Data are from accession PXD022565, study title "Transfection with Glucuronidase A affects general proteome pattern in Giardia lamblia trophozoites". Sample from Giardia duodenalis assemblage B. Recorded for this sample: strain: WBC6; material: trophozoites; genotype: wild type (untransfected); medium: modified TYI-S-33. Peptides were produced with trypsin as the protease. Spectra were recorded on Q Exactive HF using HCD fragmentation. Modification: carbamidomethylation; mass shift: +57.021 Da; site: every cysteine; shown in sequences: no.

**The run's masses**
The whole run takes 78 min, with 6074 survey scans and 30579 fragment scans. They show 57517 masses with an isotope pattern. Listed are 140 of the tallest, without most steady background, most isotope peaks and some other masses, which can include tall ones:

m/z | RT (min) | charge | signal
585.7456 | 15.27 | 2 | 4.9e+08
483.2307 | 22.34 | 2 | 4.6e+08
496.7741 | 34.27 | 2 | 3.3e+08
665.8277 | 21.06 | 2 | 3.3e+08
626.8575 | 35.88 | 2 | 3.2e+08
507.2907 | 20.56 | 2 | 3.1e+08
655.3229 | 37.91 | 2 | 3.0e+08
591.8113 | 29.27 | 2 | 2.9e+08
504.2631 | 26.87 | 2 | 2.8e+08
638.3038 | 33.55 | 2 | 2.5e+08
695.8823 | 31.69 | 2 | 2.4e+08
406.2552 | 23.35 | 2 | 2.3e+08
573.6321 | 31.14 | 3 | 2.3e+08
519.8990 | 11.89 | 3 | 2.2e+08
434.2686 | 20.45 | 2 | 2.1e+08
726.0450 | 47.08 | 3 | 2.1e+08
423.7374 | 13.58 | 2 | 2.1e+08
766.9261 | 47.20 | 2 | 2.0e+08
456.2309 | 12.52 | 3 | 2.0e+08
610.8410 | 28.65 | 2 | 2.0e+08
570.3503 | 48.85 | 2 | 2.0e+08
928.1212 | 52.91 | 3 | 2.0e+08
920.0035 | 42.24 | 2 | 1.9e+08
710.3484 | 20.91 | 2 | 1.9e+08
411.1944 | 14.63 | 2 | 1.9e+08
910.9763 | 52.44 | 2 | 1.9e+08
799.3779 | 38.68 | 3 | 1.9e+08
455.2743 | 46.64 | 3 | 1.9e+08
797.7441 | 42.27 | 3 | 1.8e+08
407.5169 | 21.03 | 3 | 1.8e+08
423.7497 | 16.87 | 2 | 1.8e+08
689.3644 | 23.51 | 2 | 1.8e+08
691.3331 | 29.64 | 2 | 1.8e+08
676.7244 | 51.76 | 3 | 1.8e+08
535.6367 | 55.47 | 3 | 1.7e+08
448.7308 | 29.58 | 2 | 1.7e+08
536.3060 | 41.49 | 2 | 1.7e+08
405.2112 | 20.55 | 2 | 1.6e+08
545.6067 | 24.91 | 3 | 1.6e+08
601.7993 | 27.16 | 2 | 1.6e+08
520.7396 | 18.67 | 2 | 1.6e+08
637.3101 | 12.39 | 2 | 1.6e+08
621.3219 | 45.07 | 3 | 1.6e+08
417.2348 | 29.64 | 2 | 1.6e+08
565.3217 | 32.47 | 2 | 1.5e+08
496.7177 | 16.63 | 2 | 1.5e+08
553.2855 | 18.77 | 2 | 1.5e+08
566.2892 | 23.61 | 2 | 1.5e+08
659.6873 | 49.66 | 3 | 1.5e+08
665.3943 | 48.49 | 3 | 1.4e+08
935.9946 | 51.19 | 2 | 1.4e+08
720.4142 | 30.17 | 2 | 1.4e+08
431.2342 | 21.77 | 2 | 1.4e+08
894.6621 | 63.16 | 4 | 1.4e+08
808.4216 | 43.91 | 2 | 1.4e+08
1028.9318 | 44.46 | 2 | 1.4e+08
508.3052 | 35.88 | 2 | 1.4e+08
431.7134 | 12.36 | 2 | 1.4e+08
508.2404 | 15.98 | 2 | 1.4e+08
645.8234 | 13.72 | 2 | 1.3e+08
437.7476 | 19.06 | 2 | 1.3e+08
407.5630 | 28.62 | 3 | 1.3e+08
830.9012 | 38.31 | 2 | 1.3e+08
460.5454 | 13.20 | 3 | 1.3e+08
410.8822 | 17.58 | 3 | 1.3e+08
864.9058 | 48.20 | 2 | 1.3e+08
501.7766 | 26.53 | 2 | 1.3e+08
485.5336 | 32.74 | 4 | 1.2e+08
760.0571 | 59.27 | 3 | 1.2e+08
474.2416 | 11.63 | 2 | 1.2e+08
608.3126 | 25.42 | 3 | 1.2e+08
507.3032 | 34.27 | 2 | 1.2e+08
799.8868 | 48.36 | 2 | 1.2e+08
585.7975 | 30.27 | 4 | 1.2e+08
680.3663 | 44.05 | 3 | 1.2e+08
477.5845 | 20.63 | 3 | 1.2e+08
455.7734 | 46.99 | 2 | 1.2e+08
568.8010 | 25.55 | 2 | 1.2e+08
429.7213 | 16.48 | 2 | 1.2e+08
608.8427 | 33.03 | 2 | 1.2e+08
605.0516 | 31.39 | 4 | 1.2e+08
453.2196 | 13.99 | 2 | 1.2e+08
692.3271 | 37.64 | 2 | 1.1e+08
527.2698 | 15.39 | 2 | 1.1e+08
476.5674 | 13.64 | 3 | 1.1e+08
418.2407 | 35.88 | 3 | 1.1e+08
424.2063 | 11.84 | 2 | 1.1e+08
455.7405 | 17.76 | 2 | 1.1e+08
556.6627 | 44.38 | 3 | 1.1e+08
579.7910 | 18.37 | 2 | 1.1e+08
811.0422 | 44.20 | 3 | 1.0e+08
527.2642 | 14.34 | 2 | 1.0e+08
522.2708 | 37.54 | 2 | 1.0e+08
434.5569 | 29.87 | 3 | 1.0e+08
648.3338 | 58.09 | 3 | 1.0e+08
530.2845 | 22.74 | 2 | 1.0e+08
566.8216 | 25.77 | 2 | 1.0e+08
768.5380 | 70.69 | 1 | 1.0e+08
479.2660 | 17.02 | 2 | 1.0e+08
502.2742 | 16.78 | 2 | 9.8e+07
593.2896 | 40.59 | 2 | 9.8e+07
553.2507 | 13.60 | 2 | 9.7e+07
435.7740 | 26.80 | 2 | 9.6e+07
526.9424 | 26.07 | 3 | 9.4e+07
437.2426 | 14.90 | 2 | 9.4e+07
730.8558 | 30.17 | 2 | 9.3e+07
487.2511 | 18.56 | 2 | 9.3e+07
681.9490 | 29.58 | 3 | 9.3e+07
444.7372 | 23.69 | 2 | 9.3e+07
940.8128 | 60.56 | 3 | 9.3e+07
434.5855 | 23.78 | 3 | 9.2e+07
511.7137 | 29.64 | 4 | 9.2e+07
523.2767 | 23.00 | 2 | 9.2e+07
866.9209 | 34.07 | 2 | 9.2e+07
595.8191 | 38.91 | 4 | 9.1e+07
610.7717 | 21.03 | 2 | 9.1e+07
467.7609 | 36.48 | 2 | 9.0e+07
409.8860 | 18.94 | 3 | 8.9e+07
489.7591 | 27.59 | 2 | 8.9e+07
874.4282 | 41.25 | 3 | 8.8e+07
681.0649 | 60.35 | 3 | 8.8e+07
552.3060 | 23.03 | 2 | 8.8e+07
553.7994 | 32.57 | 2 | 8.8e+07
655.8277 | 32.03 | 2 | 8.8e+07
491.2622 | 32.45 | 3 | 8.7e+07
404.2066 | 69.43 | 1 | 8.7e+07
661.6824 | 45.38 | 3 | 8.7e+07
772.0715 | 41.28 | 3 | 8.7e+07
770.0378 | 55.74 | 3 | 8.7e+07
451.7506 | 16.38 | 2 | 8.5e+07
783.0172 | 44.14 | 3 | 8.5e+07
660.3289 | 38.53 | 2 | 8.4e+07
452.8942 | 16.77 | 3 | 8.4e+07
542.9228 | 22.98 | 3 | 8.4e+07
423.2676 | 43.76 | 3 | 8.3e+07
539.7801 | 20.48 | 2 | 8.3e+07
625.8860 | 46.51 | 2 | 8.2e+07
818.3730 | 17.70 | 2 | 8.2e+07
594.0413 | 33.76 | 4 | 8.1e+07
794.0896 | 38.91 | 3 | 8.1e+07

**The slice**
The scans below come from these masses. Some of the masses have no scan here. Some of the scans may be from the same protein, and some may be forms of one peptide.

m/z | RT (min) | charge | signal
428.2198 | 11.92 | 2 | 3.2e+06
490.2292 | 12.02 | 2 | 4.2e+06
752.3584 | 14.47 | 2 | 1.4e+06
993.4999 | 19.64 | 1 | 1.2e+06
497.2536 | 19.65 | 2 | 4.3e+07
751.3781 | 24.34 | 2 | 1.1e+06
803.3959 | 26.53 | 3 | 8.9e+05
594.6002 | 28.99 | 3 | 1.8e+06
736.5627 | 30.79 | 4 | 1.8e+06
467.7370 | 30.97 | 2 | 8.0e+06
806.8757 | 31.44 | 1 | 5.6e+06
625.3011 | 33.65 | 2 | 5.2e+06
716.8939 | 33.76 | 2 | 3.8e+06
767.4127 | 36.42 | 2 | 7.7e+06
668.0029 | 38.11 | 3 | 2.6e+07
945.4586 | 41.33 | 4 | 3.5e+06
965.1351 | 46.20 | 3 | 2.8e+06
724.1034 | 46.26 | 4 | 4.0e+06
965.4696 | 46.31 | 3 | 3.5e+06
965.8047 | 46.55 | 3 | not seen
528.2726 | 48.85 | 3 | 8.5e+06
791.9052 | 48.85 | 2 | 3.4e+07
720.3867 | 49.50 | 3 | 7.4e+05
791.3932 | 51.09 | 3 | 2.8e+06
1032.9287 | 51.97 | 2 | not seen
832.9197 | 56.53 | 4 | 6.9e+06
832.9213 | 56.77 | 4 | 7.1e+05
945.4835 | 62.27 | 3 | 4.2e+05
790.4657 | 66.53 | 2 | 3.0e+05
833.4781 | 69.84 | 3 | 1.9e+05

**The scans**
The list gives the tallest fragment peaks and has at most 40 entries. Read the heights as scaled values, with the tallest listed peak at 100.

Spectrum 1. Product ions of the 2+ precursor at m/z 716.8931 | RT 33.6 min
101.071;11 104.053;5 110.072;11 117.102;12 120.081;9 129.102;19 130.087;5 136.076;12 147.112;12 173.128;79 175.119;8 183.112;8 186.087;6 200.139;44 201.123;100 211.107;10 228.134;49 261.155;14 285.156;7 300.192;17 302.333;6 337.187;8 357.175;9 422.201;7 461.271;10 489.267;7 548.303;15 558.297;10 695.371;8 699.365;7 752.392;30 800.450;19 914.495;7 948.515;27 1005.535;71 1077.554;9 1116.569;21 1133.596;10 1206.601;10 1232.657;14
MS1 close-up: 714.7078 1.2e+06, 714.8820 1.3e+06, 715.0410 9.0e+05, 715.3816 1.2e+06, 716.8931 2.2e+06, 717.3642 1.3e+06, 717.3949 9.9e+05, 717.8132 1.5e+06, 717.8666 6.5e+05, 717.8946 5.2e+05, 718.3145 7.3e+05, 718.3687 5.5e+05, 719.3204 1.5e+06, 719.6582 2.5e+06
Matched peaks: 101.07 Q immonium; 120.08 F immonium; 129.10 y1-H2O; 130.09 y1-NH3; 147.11 y1; 173.13 a2; 183.11 b2-H2O; 186.09 internal QG; 201.12 b2; 261.16 y2; 285.16 internal VQG; 300.19 b3; 461.27 y4; 548.30 y5; 558.30 y11-H2O++; 695.37 y6; 752.39 y7; 948.52 y9; 1005.54 y10; 1116.57 y11-NH3; 1133.60 y11; 1232.66 y12
Hits:
* TVVQGPVGFSSINK (0.99)
Probably mixed in: NIEYNPTINIDK/2 at m/z 717.37, with 228.13 b2; 357.18 b3; 489.27 y4; 800.45 y7; 914.50 y8; 1077.55 y9; 1206.60 y10

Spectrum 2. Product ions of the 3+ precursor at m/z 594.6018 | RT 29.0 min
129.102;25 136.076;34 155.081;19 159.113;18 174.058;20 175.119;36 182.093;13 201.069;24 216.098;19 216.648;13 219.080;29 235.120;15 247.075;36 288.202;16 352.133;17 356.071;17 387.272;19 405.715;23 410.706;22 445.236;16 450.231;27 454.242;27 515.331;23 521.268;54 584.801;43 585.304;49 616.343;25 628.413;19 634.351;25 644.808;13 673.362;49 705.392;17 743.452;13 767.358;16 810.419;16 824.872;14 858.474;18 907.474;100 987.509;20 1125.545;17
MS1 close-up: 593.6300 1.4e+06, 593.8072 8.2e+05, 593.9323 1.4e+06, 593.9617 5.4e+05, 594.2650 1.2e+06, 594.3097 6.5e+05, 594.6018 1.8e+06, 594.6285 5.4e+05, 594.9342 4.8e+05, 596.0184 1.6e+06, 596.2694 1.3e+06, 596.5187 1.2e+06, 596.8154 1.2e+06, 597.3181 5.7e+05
Matched peaks: 136.08 Y immonium; 155.08 internal GP; 175.12 y1; 219.08 a2; 235.12 internal PH; 247.08 b2; 405.72 y8++; 445.24 y9-H2O++; 454.24 y9++; 616.34 y6; 644.81 y12++; 673.36 y7; 767.36 y15++; 810.42 y8; 824.87 y16++; 907.47 y9; 1125.55 y11
Hits:
* MDGSTYSMPHGPLSGSR with an M+2 precursor (0.99)

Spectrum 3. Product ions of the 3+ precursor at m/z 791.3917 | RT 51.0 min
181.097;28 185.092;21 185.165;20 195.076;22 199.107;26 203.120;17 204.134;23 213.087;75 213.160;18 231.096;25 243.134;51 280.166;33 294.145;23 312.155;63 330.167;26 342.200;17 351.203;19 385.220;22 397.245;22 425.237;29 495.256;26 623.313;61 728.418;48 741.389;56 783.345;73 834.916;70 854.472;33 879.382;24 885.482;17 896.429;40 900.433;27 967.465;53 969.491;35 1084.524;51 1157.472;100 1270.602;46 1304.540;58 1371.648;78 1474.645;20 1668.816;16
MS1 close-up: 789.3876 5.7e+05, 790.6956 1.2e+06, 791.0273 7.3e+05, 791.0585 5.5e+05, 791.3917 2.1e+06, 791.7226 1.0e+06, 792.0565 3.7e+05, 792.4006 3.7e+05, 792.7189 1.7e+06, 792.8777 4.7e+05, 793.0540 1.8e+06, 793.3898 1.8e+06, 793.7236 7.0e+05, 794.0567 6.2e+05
Matched peaks: 181.10 internal PT-H2O; 185.17 internal VI-CO; 199.11 internal PT; 213.09 b2-H2O; 213.16 internal VI; 231.10 b2; 243.13 internal IE; 312.16 b3-H2O; 330.17 b3; 342.20 internal VIE; 385.22 y3; 425.24 b4-H2O; 741.39 y7; 834.92 y15++; 854.47 y8; 900.43 y16++; 969.49 y9; 1084.52 y10; 1270.60 y11; 1371.65 y12; 1668.82 y15
Hits:
* ETVIEMPTVTWDDIGGLEHTK with an M+1 precursor (0.99)

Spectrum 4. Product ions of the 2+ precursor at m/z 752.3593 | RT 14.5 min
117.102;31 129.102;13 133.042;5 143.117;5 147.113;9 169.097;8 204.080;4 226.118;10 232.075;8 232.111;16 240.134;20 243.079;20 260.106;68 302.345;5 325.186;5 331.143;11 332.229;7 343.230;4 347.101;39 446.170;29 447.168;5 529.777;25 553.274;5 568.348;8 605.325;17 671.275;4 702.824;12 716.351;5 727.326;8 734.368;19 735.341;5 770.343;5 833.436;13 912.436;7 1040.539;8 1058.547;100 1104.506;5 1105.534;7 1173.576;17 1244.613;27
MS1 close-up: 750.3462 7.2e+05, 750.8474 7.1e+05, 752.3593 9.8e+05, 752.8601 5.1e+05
Matched peaks: 129.10 y1-H2O; 133.04 C(cam) immonium; 147.11 y1; 204.08 internal CA-CO; 226.12 internal PQ; 232.08 internal CA; 232.11 a2; 260.11 b2; 325.19 internal PQV; 331.14 b3; 332.23 y3; 347.10 internal CAD; 446.17 b4; 529.78 y10++; 605.33 y6; 671.28 b6; 702.82 y13++; 716.35 y7-H2O; 734.37 y7; 770.34 b7; 833.44 y8; 1040.54 y10-H2O; 1058.55 y10; 1173.58 y11; 1244.61 y12
Hits:
* VCADPQVEGTDGKK (0.99)

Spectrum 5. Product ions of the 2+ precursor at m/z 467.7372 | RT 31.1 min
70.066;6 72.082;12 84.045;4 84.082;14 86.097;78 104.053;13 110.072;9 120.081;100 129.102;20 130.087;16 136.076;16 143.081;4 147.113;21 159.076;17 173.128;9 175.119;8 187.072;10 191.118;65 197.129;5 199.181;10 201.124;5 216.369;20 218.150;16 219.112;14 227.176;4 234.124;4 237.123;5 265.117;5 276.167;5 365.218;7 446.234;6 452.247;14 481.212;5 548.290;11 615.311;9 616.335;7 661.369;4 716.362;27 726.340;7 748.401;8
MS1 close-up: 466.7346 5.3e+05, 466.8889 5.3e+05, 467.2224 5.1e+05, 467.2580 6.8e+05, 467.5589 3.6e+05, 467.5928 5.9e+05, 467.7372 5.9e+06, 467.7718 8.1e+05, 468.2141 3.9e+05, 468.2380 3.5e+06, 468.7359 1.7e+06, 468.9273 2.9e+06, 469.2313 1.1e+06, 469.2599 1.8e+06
Matched peaks: 84.08 K-NH3 immonium; 120.08 F immonium; 129.10 y1-H2O; 130.09 y1-NH3; 136.08 Y immonium; 147.11 y1; 191.12 a2; 201.12 y2-NH3; 218.15 y2; 219.11 b2; 237.12 internal TY-CO; 265.12 internal TY; 365.22 y3; 452.25 y4; 615.31 y5; 716.36 y6
Hits:
* AFTYSFAK (0.99)

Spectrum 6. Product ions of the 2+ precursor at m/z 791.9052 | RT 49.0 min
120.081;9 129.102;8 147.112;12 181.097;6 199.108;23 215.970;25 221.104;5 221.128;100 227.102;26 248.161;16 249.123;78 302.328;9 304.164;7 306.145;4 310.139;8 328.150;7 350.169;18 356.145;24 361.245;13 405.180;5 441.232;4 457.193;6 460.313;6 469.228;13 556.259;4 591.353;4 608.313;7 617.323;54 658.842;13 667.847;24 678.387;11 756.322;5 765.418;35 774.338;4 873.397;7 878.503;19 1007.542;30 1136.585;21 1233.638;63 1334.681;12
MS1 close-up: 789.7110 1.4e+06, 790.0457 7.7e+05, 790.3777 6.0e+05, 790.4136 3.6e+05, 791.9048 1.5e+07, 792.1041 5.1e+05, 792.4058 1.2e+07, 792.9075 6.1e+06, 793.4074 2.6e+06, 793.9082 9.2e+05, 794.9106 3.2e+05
Matched peaks: 120.08 F immonium; 129.10 y1-H2O; 147.11 y1; 181.10 internal TP-H2O; 199.11 internal TP; 221.13 a2; 227.10 internal PE; 248.16 y2; 249.12 b2; 310.14 internal TPE-H2O; 328.15 internal TPE; 350.17 b3; 356.15 internal PEE; 361.25 y3; 405.18 internal SSMV; 457.19 internal TPEE; 460.31 y4; 469.23 internal PEEI; 556.26 internal PEEIS; 591.35 y5; 608.31 y11-H2O++; 617.32 y11++; 658.84 y12-H2O++; 667.85 y12++; 678.39 y6; 765.42 y7; 878.50 y8; 1007.54 y9; 1136.59 y10; 1233.64 y11; 1334.68 y12
Hits:
* TFTPEEISSMVLTK (0.99)

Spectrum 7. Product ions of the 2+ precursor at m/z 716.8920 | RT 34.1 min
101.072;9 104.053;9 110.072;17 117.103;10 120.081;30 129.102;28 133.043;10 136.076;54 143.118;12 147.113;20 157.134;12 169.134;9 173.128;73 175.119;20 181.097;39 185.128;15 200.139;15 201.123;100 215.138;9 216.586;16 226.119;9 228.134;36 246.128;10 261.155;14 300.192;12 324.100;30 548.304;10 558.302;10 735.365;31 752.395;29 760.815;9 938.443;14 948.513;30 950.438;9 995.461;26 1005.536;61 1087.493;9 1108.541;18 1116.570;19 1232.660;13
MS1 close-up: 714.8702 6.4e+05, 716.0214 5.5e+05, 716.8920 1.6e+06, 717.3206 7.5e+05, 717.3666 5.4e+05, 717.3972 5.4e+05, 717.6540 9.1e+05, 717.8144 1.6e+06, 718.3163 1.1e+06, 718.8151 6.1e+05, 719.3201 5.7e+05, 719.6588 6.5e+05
Same precursor as scan 1 and at about the same time. Shared peaks include scan 1's b3, y1, y2, y5, y7, y9, y10 and y12.
Matched peaks: 101.07 Q immonium; 120.08 F immonium; 129.10 y1-H2O; 147.11 y1; 173.13 a2; 200.14 internal VQ-CO; 201.12 b2; 228.13 internal VQ; 261.16 y2; 300.19 b3; 548.30 y5; 735.37 y7-NH3; 752.40 y7; 948.51 y9; 1005.54 y10; 1116.57 y11-NH3; 1232.66 y12
Hits:
* TVVQGPVGFSSINK (0.99)

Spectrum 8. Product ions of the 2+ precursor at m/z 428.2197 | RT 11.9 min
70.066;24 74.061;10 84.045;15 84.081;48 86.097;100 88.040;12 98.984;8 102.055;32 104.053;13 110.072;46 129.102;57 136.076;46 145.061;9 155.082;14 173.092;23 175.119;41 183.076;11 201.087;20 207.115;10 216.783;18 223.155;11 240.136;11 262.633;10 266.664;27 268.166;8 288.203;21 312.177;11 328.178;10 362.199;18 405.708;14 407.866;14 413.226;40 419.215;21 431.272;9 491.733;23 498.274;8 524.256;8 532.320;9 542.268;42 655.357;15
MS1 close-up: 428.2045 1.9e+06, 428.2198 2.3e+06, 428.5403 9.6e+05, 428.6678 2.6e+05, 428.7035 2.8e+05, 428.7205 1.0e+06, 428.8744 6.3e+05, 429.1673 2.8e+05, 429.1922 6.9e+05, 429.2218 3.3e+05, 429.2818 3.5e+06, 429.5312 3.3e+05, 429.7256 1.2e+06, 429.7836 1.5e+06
Matched peaks: 74.06 T immonium; 84.05 E-H2O immonium; 86.10 L/I immonium; 102.06 a1; 110.07 H immonium; 173.09 a2; 175.12 y1; 183.08 b2-H2O; 201.09 b2; 262.63 y4-H2O++; 312.18 y2; 328.18 y5++; 413.23 y3; 419.22 prec-H2O++; 524.26 y4-H2O; 542.27 y4; 655.36 y5
Hits:
* EAIETHR (0.99)

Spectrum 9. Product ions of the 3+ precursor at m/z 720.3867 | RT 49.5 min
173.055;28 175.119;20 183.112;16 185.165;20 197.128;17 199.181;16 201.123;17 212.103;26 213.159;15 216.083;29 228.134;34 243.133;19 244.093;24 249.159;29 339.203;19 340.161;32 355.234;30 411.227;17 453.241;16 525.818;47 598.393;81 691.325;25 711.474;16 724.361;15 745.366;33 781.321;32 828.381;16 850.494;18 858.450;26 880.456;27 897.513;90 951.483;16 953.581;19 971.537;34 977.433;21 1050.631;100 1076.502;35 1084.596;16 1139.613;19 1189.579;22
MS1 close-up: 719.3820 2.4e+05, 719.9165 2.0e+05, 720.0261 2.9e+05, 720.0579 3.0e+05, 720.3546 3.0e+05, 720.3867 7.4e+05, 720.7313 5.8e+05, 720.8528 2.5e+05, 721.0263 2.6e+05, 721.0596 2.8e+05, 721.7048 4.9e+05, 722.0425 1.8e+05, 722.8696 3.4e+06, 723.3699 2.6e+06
Matched peaks: 249.16 a2; 339.20 internal QLP; 340.16 internal PNQ; 355.23 internal QII; 525.82 y9++; 598.39 y5; 711.47 y6; 781.32 b6; 953.58 y8; 977.43 b8-H2O; 1050.63 y9
Hits:
* IYCSEQITIPNQLPQIIK with an M+1 precursor (0.90)

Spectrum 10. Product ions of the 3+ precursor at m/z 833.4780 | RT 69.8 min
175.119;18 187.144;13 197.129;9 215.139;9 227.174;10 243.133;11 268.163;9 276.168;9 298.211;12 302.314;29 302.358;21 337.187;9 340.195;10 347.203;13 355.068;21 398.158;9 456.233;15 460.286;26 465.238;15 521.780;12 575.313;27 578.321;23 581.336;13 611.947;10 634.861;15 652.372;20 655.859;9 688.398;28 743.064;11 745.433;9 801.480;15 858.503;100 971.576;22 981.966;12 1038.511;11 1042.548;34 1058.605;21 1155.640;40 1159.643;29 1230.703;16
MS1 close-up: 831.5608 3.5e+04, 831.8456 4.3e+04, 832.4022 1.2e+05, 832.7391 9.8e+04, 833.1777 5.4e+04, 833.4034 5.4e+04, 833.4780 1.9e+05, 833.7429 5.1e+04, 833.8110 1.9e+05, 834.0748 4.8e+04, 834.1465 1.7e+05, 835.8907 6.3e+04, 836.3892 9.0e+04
Matched peaks: 175.12 y1; 227.17 internal LI; 276.17 y2; 298.21 internal ALI; 347.20 y3; 456.23 b9-H2O++; 460.29 y4; 465.24 b9++; 521.78 b10++; 575.31 y5; 578.32 b11++; 634.86 b12++; 688.40 y6; 801.48 y7; 858.50 y8; 971.58 y9; 1042.55 b10; 1058.61 y10; 1155.64 b11; 1230.70 y12
Hits:
* KQDNLGTTALIIATSLGLLDIATR (0.99)

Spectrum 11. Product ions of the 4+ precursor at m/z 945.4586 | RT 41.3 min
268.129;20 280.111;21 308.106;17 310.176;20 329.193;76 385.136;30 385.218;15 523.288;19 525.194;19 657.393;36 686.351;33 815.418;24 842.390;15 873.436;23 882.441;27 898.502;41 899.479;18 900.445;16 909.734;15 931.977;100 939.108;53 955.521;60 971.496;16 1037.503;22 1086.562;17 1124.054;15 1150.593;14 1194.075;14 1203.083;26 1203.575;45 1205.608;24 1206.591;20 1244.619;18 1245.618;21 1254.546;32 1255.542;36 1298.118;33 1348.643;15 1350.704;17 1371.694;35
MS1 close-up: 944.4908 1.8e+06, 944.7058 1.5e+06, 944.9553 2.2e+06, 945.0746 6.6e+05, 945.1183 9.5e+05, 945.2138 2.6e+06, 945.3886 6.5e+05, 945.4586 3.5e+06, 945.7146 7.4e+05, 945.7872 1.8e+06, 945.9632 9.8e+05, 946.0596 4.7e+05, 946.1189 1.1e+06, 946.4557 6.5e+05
Matched peaks: -
Hits: no reliable match
Part of the spectrum fits: HTSFDCITAGGQHASILHYVDNVYK/3 at m/z 945.12, with 310.18 y2; 523.29 y4; 900.45 y7; 1037.50 y8; 1150.59 y9; 1350.70 y11

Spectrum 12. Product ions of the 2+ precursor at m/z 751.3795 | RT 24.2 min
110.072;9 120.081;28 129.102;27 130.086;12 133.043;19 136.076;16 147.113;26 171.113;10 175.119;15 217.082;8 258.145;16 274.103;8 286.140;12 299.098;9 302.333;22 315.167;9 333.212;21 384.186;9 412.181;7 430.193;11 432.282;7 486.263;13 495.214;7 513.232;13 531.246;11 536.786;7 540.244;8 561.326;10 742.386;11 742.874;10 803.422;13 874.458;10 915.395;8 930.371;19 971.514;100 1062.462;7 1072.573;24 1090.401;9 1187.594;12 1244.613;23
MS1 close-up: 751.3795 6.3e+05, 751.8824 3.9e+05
Matched peaks: 129.10 y1-H2O; 130.09 y1-NH3; 147.11 y1; 171.11 internal GL; 217.08 internal DT; 258.15 b3; 274.10 internal GDT; 286.14 internal LGD; 315.17 b4; 333.21 y3; 384.19 internal TPAN; 412.18 b5-H2O; 430.19 b5; 432.28 y4; 486.26 y9++; 513.23 b6-H2O; 531.25 b6; 536.79 y10++; 540.24 internal PANQE; 561.33 y5; 742.87 prec-NH3++; 803.42 y7; 874.46 y8; 971.51 y9; 1072.57 y10; 1187.59 y11; 1244.61 y12
Hits:
* SGLGDTPANQEVSVK (0.99)

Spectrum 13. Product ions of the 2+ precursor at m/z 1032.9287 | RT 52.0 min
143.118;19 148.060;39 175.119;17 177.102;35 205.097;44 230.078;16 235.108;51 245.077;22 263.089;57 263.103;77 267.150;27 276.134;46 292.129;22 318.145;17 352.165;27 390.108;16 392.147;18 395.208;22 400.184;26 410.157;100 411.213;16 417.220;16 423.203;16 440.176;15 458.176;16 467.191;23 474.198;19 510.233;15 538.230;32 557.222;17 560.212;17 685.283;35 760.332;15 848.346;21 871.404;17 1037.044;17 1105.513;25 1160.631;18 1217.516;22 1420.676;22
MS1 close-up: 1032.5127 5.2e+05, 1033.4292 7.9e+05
Matched peaks: 143.12 a2; 148.06 y1; 245.08 y2-H2O; 263.09 y2; 267.15 b3-H2O; 276.13 internal AGF; 292.13 internal YAG; 352.17 internal GFF; 390.11 internal NDC; 392.15 y3-H2O; 400.18 b4; 410.16 y3; 423.20 internal AGFF; 467.19 internal GFFD; 557.22 y4; 560.21 b5; 685.28 y6; 760.33 b7; 848.35 y7; 1217.52 b11
Hits:
* GINDCSIEEQAYAGFFDE (0.99)

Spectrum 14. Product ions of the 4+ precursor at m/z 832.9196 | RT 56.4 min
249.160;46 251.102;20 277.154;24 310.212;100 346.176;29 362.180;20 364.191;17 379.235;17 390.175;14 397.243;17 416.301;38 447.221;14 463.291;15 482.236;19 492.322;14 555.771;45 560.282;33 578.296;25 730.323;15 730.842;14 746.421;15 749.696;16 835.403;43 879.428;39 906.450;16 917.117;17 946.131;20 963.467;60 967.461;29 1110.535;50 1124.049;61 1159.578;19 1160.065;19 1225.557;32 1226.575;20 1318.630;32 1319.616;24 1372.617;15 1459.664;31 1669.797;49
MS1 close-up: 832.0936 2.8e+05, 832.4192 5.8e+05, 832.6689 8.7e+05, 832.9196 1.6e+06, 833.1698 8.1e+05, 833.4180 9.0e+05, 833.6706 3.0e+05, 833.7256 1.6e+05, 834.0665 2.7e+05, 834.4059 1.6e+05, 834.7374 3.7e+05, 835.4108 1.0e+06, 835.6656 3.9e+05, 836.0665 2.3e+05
Matched peaks: 249.16 internal LY-CO; 251.10 internal YS; 277.15 internal LY; 310.21 b3-H2O; 416.30 y3; 482.24 y8++; 555.77 y9++; 578.30 internal PEHTL; 730.32 y12++; 746.42 y6; 749.70 y19+++; 835.40 y14++; 879.43 y24+++; 906.45 y7; 917.12 y25+++; 946.13 y26+++; 963.47 y8; 1110.54 y9; 1124.05 y19++; 1159.58 y20++; 1225.56 y10; 1318.63 y24++; 1372.62 y11; 1459.66 y12; 1669.80 y14
Hits:
* LTLYSLGGGFAPEHTLPISFDFGCNTDKIR with an M+2 precursor (0.90)

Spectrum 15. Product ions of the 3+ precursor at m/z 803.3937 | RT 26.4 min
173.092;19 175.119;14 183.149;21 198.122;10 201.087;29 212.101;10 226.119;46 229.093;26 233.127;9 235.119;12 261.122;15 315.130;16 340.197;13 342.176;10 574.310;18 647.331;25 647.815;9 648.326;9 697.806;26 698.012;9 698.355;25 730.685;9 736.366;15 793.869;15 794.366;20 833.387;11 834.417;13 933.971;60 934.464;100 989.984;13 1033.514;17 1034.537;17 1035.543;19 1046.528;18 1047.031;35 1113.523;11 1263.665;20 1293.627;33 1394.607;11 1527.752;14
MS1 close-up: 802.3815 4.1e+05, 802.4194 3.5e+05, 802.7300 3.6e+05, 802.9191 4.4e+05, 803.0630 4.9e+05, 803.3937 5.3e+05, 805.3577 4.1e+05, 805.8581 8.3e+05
Matched peaks: 173.09 a2; 175.12 y1; 198.12 internal PQ-CO; 201.09 b2; 212.10 internal NP; 226.12 internal PQ; 233.13 internal PY-CO; 235.12 internal PH; 261.12 internal PY; 315.13 b3; 340.20 internal PNK; 574.31 internal PNKPH; 647.33 y5; 833.39 y7; 933.97 y16++; 1033.51 y9; 1046.53 y18++; 1047.03 y18++ isotope; 1293.63 y11; 1527.75 y13
Hits:
* AENPQPNKPHPYVTADELTER with an M+2 precursor (0.95)

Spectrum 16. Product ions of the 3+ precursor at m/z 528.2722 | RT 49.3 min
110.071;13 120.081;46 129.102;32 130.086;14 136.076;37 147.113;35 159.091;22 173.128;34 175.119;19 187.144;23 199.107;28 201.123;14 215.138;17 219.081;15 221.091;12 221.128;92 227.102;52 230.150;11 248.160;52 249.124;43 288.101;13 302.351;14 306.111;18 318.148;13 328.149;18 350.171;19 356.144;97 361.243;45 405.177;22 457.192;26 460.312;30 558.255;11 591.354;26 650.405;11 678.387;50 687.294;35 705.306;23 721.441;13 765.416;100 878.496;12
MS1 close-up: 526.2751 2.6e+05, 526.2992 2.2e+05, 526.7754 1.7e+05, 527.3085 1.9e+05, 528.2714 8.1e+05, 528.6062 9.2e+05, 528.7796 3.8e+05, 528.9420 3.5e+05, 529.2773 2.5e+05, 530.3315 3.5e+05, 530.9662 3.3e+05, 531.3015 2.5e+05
Same neutral mass as scan 6, in a different charge state and at about the same time. Recurring here: that scan's y1, y2, y3, y4, y5, y6, y7 and y8.
Matched peaks: 120.08 F immonium; 129.10 y1-H2O; 130.09 y1-NH3; 147.11 y1; 173.13 internal IS-CO; 187.14 internal LT-CO; 199.11 internal TP; 201.12 internal IS; 215.14 internal LT; 219.08 internal SM; 221.13 a2; 227.10 internal PE; 230.15 y2-H2O; 248.16 y2; 249.12 b2; 288.10 internal SSM-H2O; 306.11 internal SSM; 318.15 internal SMV; 328.15 internal TPE; 350.17 b3; 356.14 internal PEE; 361.24 y3; 405.18 internal SSMV; 457.19 internal TPEE; 460.31 y4; 558.26 b5-H2O; 591.35 y5; 678.39 y6; 687.29 b6-H2O; 705.31 b6; 765.42 y7; 878.50 y8
Hits:
* TFTPEEISSMVLTK (0.99)

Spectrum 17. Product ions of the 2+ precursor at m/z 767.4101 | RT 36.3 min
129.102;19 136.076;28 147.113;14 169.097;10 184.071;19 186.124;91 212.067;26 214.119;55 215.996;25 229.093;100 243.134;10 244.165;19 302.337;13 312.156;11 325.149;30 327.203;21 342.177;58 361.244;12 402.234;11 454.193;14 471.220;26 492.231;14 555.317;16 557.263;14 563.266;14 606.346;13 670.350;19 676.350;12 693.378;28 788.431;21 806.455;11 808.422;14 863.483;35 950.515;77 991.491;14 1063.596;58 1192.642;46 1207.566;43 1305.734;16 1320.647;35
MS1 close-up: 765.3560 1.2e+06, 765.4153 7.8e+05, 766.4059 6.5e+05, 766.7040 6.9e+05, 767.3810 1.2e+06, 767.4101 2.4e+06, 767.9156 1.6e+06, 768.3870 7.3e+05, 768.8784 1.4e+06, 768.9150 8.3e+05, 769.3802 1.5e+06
Matched peaks: 129.10 y1-H2O; 147.11 y1; 212.07 b2-NH3; 229.09 b2; 243.13 internal LE; 325.15 b3-NH3; 342.18 b3; 361.24 y3; 454.19 b4-NH3; 471.22 b4; 606.35 y6; 676.35 y7-NH3; 693.38 y7; 806.46 y8; 863.48 y9; 950.52 y10; 1063.60 y11; 1192.64 y12; 1305.73 y13
Hits:
* NNLELSGLSSSATLK (0.99)
Probably mixed in: NVLSESDILASEEK/2 at m/z 767.38, with 214.12 b2; 327.20 b3; 492.23 y4; 563.27 y5; 991.49 y9; 1207.57 y11; 1320.65 y12

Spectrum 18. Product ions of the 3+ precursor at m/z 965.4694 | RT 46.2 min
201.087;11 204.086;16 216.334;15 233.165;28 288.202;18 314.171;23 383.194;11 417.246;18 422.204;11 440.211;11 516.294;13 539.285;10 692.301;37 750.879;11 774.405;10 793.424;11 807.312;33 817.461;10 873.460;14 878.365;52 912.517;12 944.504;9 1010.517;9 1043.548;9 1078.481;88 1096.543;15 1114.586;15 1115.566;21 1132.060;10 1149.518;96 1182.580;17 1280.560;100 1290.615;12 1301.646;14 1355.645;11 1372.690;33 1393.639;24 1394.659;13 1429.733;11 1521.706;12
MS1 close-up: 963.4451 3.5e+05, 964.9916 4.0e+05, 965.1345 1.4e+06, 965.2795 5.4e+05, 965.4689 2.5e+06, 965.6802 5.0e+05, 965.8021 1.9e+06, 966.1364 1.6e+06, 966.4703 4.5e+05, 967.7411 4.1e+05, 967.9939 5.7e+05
Matched peaks: 201.09 internal AE; 288.20 y2; 314.17 b3; 383.19 b4-H2O; 417.25 y3; 692.30 y5; 750.88 b14++; 878.37 y7; 1010.52 y17++; 1078.48 y9; 1096.54 y19++; 1115.57 b11; 1132.06 y20++; 1149.52 y10; 1182.58 y21++; 1280.56 y11; 1290.62 y23++; 1372.69 b13; 1393.64 y12; 1521.71 y13
Hits:
* IAESETAGDKLKEQIMALSADCDELR with an M+1 precursor (0.99)

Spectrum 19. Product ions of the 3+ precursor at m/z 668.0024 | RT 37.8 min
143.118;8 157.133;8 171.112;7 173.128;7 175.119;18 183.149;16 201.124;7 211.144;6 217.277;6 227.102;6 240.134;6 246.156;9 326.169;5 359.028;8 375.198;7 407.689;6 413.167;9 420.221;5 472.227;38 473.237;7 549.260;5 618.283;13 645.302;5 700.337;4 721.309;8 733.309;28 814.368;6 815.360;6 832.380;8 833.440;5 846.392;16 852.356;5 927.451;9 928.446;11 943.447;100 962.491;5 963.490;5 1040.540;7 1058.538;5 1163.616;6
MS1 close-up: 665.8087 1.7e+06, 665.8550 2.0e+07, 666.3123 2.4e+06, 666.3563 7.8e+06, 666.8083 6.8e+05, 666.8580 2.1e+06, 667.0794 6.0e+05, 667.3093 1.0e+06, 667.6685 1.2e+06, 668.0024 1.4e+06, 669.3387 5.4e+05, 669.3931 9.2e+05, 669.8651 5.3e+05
Matched peaks: -
Hits: unknown
Part of the spectrum fits: QKYPEADLLPLDQDEAR/3 at m/z 667.67, with 175.12 y1; 246.16 y2; 375.20 y3; 420.22 b3; 618.28 y5; 733.31 y6; 832.38 b7; 846.39 y7; 943.45 y8

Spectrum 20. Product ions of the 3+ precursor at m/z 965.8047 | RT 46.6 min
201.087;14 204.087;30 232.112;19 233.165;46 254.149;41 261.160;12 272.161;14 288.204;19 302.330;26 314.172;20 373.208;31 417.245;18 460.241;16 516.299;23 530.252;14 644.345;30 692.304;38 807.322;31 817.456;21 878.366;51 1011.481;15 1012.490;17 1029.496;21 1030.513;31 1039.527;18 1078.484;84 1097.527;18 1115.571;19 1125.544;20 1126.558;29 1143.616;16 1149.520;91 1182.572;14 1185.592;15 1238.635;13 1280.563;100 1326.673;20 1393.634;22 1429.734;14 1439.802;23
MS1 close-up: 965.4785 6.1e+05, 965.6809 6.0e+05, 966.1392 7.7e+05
Matched peaks: 201.09 internal AE; 254.15 internal ALS-H2O; 272.16 internal ALS; 288.20 y2; 314.17 b3; 417.25 y3; 530.25 b5; 692.30 y5; 807.32 y6; 878.37 y7; 1078.48 y9; 1115.57 b11; 1149.52 y10; 1182.57 y21++; 1280.56 y11; 1393.63 y12
Hits:
* IAESETAGDKLKEQIMALSADCDELR with an M+2 precursor (0.90)

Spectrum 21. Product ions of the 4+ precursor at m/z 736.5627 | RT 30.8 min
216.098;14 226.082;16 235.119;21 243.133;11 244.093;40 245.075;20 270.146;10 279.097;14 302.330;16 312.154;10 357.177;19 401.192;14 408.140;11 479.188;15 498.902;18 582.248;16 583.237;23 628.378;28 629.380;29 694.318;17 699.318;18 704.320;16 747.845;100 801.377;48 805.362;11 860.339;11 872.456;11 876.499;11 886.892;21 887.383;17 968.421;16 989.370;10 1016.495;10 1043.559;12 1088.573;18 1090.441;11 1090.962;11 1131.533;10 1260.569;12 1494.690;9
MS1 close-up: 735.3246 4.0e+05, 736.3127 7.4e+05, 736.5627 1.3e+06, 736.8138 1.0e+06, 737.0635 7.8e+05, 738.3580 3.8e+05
Matched peaks: 216.10 a2; 226.08 b2-H2O; 235.12 internal PH; 244.09 b2; 245.08 internal DE; 279.10 internal YD; 357.18 b3; 401.19 y7++; 408.14 internal EYD; 479.19 internal DPHE; 498.90 y13+++; 582.25 b5-H2O; 583.24 b5-NH3; 694.32 internal PHEDSK; 699.32 y12++; 704.32 y6; 747.85 y13++; 801.38 y7; 805.36 y14++; 860.34 b7-H2O; 886.89 y15++; 968.42 y16++; 989.37 b8-H2O; 1016.50 y9; 1090.44 y18++; 1131.53 y10; 1260.57 y11; 1494.69 y13
Hits:
* QDINEYDEYYDPHEDSKPSSGYYK with an M+1 precursor (0.99)

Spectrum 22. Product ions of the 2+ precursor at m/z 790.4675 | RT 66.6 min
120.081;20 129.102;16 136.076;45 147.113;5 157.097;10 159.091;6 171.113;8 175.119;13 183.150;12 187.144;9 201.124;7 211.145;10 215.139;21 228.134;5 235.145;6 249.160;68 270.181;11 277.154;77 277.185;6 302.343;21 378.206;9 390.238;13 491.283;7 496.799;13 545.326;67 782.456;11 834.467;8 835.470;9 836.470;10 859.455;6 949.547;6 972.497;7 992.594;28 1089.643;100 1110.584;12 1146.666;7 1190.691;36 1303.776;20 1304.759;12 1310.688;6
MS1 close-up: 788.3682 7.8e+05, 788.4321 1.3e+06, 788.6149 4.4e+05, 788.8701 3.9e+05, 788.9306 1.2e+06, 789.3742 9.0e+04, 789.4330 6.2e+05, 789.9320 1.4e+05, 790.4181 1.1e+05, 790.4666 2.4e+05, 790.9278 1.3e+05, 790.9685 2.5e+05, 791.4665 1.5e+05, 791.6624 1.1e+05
Matched peaks: 120.08 F immonium; 136.08 Y immonium; 175.12 y1; 183.15 internal PL-CO; 187.14 internal IT-CO; 201.12 internal LS; 211.15 internal PL; 215.14 internal IT; 249.16 a2; 277.15 b2; 390.24 b3; 491.28 b4; 496.80 y8++; 545.33 y9++; 782.46 y6; 992.59 y8; 1089.64 y9; 1190.69 y10; 1303.78 y11
Hits:
* IYITPPLFLSFIR (0.99)

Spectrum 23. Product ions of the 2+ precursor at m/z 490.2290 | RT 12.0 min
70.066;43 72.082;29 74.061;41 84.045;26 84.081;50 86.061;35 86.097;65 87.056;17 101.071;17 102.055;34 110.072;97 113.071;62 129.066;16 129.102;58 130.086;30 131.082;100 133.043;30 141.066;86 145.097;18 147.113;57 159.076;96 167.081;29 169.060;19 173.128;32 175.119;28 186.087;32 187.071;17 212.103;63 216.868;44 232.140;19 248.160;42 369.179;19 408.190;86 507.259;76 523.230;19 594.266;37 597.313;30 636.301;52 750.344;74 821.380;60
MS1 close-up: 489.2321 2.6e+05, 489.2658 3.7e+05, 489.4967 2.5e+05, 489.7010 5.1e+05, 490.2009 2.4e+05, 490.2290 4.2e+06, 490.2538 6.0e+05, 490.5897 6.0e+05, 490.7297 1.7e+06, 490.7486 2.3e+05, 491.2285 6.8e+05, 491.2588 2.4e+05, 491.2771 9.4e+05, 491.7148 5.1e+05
Matched peaks: 72.08 V immonium; 74.06 T immonium; 84.05 E-H2O immonium; 84.08 K-NH3 immonium; 87.06 N immonium; 102.06 E immonium; 129.10 y1-H2O; 130.09 y1-NH3; 131.08 a2; 133.04 C(cam) immonium; 141.07 b2-H2O; 147.11 y1; 159.08 b2; 186.09 internal AN; 212.10 b3-H2O; 248.16 y2; 408.19 y3; 507.26 y4; 636.30 y5; 750.34 y6; 821.38 y7
Hits:
* GTANEVCTK (0.99)

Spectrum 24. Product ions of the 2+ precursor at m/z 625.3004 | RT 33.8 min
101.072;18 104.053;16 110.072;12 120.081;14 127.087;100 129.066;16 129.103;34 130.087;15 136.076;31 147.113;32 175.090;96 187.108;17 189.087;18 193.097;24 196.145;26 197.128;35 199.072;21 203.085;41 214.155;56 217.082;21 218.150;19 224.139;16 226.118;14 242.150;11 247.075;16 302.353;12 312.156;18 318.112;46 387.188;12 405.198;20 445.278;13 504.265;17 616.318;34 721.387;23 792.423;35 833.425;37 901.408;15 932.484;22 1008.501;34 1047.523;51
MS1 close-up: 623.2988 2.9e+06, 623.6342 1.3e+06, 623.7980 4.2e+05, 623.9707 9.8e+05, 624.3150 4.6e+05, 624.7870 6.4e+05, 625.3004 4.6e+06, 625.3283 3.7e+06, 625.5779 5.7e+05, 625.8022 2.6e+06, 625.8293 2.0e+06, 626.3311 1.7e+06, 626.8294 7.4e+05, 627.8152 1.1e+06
Matched peaks: 104.05 M immonium; 129.10 y1-H2O; 130.09 y1-NH3; 147.11 y1; 175.09 a2; 203.09 b2; 318.11 b3; 387.19 y3-H2O; 405.20 y3; 504.27 y4; 833.43 y7; 1047.52 y9
Hits:
* AMDVDTLVEEK (0.99)
Probably mixed in: QISEAFENLAK/2 at m/z 625.32, with 218.15 y2; 242.15 b2; 445.28 y4; 721.39 y6; 792.42 y7; 1008.50 y9

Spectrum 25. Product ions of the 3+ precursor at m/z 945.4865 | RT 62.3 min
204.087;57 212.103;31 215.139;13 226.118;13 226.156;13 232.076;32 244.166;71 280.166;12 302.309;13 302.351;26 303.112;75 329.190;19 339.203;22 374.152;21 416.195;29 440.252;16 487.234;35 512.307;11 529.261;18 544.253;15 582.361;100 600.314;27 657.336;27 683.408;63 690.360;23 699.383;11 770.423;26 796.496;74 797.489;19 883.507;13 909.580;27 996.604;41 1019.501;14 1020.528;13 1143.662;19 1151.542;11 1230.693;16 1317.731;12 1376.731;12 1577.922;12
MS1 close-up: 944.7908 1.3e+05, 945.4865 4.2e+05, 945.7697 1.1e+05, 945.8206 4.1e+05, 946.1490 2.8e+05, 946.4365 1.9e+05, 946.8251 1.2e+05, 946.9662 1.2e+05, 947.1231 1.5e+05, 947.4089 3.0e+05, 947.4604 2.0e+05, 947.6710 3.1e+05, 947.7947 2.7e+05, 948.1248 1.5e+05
Matched peaks: 215.14 internal LT; 226.12 internal PAG; 226.16 y2-H2O; 232.08 b2; 244.17 y2; 303.11 b3; 339.20 internal PAGL; 416.20 b4; 487.23 b5; 582.36 y6; 600.31 b6; 657.34 b7; 683.41 y7; 770.42 b8; 796.50 y8; 883.51 b9; 909.58 y9; 996.60 y10; 1143.66 y11; 1230.69 y12; 1317.73 y13
Hits:
* ACAIALGLLNCGGMNSSFSILTPAGLPK with an M+1 precursor (0.95)

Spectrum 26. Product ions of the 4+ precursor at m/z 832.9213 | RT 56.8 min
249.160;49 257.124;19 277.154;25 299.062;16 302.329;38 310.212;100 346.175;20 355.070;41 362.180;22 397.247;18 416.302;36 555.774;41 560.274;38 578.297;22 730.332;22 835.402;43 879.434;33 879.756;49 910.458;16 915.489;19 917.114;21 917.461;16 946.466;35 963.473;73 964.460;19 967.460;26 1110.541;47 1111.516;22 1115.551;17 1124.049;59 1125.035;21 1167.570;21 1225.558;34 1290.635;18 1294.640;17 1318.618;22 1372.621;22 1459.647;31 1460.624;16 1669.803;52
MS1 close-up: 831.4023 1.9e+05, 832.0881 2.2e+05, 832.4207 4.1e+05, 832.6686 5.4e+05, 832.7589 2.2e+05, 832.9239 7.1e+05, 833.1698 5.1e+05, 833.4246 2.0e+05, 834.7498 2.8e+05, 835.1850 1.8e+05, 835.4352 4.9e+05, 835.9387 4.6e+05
Matched peaks: 249.16 internal LY-CO; 277.15 internal LY; 310.21 b3-H2O; 416.30 y3; 555.77 y9++; 560.27 internal PISFD; 578.30 internal PEHTL; 730.33 y12++; 835.40 y14++; 879.43 y24+++; 917.11 y25+++; 963.47 y8; 1110.54 y9; 1115.55 y19-NH3++; 1124.05 y19++; 1225.56 y10; 1318.62 y24++; 1372.62 y11; 1459.65 y12; 1669.80 y14
Hits:
* LTLYSLGGGFAPEHTLPISFDFGCNTDKIR with an M+2 precursor (0.90)

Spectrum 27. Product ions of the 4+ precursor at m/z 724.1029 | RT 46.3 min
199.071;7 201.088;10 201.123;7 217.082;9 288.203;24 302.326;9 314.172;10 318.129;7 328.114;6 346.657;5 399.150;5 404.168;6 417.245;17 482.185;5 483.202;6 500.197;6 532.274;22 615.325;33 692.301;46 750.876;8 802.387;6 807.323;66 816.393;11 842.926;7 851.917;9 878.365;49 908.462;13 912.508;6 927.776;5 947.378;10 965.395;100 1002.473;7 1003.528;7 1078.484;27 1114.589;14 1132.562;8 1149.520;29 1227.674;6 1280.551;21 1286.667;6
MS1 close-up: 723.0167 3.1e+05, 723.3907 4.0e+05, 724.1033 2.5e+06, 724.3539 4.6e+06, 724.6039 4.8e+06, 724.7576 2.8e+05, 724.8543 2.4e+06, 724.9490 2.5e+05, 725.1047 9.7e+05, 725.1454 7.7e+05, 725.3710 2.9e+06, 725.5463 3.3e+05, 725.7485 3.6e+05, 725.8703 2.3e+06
Matched peaks: 199.07 internal ES-H2O; 201.09 internal AE; 201.12 internal LS; 217.08 internal ES; 288.20 y2; 314.17 b3; 318.13 internal SET; 346.66 y5++; 404.17 y6++; 417.25 y3; 483.20 y8++; 532.27 y4; 692.30 y5; 750.88 b14++; 807.32 y6; 878.37 y7; 908.46 b17++; 947.38 y8-H2O; 965.40 y8; 1002.47 b10; 1078.48 y9; 1149.52 y10; 1280.55 y11
Hits:
* IAESETAGDKLKEQIMALSADCDELR (0.99)

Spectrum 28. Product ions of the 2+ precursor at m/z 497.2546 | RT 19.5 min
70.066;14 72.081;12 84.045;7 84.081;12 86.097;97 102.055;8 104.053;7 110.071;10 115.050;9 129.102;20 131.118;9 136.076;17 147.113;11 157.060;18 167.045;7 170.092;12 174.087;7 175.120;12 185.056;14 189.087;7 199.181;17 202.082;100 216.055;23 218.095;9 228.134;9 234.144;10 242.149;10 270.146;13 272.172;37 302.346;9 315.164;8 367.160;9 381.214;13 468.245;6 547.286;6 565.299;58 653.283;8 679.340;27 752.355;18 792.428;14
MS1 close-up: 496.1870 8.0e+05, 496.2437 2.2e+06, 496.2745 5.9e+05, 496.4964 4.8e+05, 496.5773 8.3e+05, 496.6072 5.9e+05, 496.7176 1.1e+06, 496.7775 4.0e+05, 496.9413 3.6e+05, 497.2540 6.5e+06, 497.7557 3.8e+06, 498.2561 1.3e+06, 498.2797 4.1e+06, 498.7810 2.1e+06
Matched peaks: 70.07 P immonium; 84.08 K-NH3 immonium; 86.10 L/I immonium; 129.10 y1-H2O; 147.11 y1; 174.09 a2; 185.06 b2-NH3; 202.08 b2; 228.13 internal NI; 234.14 y2; 315.16 b3; 381.21 y3; 468.25 y4; 547.29 y5-H2O; 565.30 y5; 679.34 y6; 792.43 y7
Hits:
* SNINPSFSK (0.99)

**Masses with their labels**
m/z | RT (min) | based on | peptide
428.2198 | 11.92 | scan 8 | EAIETHR
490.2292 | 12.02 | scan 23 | GTANEVCTK
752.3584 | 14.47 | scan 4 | VCADPQVEGTDGKK
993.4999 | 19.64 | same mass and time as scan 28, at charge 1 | SNINPSFSK
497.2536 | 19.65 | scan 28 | SNINPSFSK
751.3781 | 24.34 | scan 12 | SGLGDTPANQEVSVK
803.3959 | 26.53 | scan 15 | AENPQPNKPHPYVTADELTER with an M+2 precursor
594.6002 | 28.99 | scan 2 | MDGSTYSMPHGPLSGSR with an M+2 precursor
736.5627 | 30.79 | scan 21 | QDINEYDEYYDPHEDSKPSSGYYK with an M+1 precursor
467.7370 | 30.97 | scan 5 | AFTYSFAK
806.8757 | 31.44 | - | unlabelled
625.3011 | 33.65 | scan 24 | AMDVDTLVEEK
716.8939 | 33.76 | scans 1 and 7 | TVVQGPVGFSSINK
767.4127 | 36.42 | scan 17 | NNLELSGLSSSATLK
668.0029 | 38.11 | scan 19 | unlabelled
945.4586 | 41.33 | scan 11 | unlabelled
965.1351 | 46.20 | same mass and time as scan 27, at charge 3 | IAESETAGDKLKEQIMALSADCDELR
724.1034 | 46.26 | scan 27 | IAESETAGDKLKEQIMALSADCDELR
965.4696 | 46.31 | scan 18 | IAESETAGDKLKEQIMALSADCDELR with an M+1 precursor
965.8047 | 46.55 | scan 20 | IAESETAGDKLKEQIMALSADCDELR with an M+2 precursor
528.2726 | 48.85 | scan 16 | TFTPEEISSMVLTK
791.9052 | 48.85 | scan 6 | TFTPEEISSMVLTK
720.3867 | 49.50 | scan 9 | IYCSEQITIPNQLPQIIK with an M+1 precursor
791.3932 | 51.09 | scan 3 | ETVIEMPTVTWDDIGGLEHTK with an M+1 precursor
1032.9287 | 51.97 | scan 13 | GINDCSIEEQAYAGFFDE
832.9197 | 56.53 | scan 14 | LTLYSLGGGFAPEHTLPISFDFGCNTDKIR with an M+2 precursor
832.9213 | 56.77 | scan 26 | LTLYSLGGGFAPEHTLPISFDFGCNTDKIR with an M+2 precursor
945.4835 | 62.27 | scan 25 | ACAIALGLLNCGGMNSSFSILTPAGLPK with an M+1 precursor
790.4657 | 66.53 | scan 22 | IYITPPLFLSFIR
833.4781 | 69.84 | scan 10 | KQDNLGTTALIIATSLGLLDIATR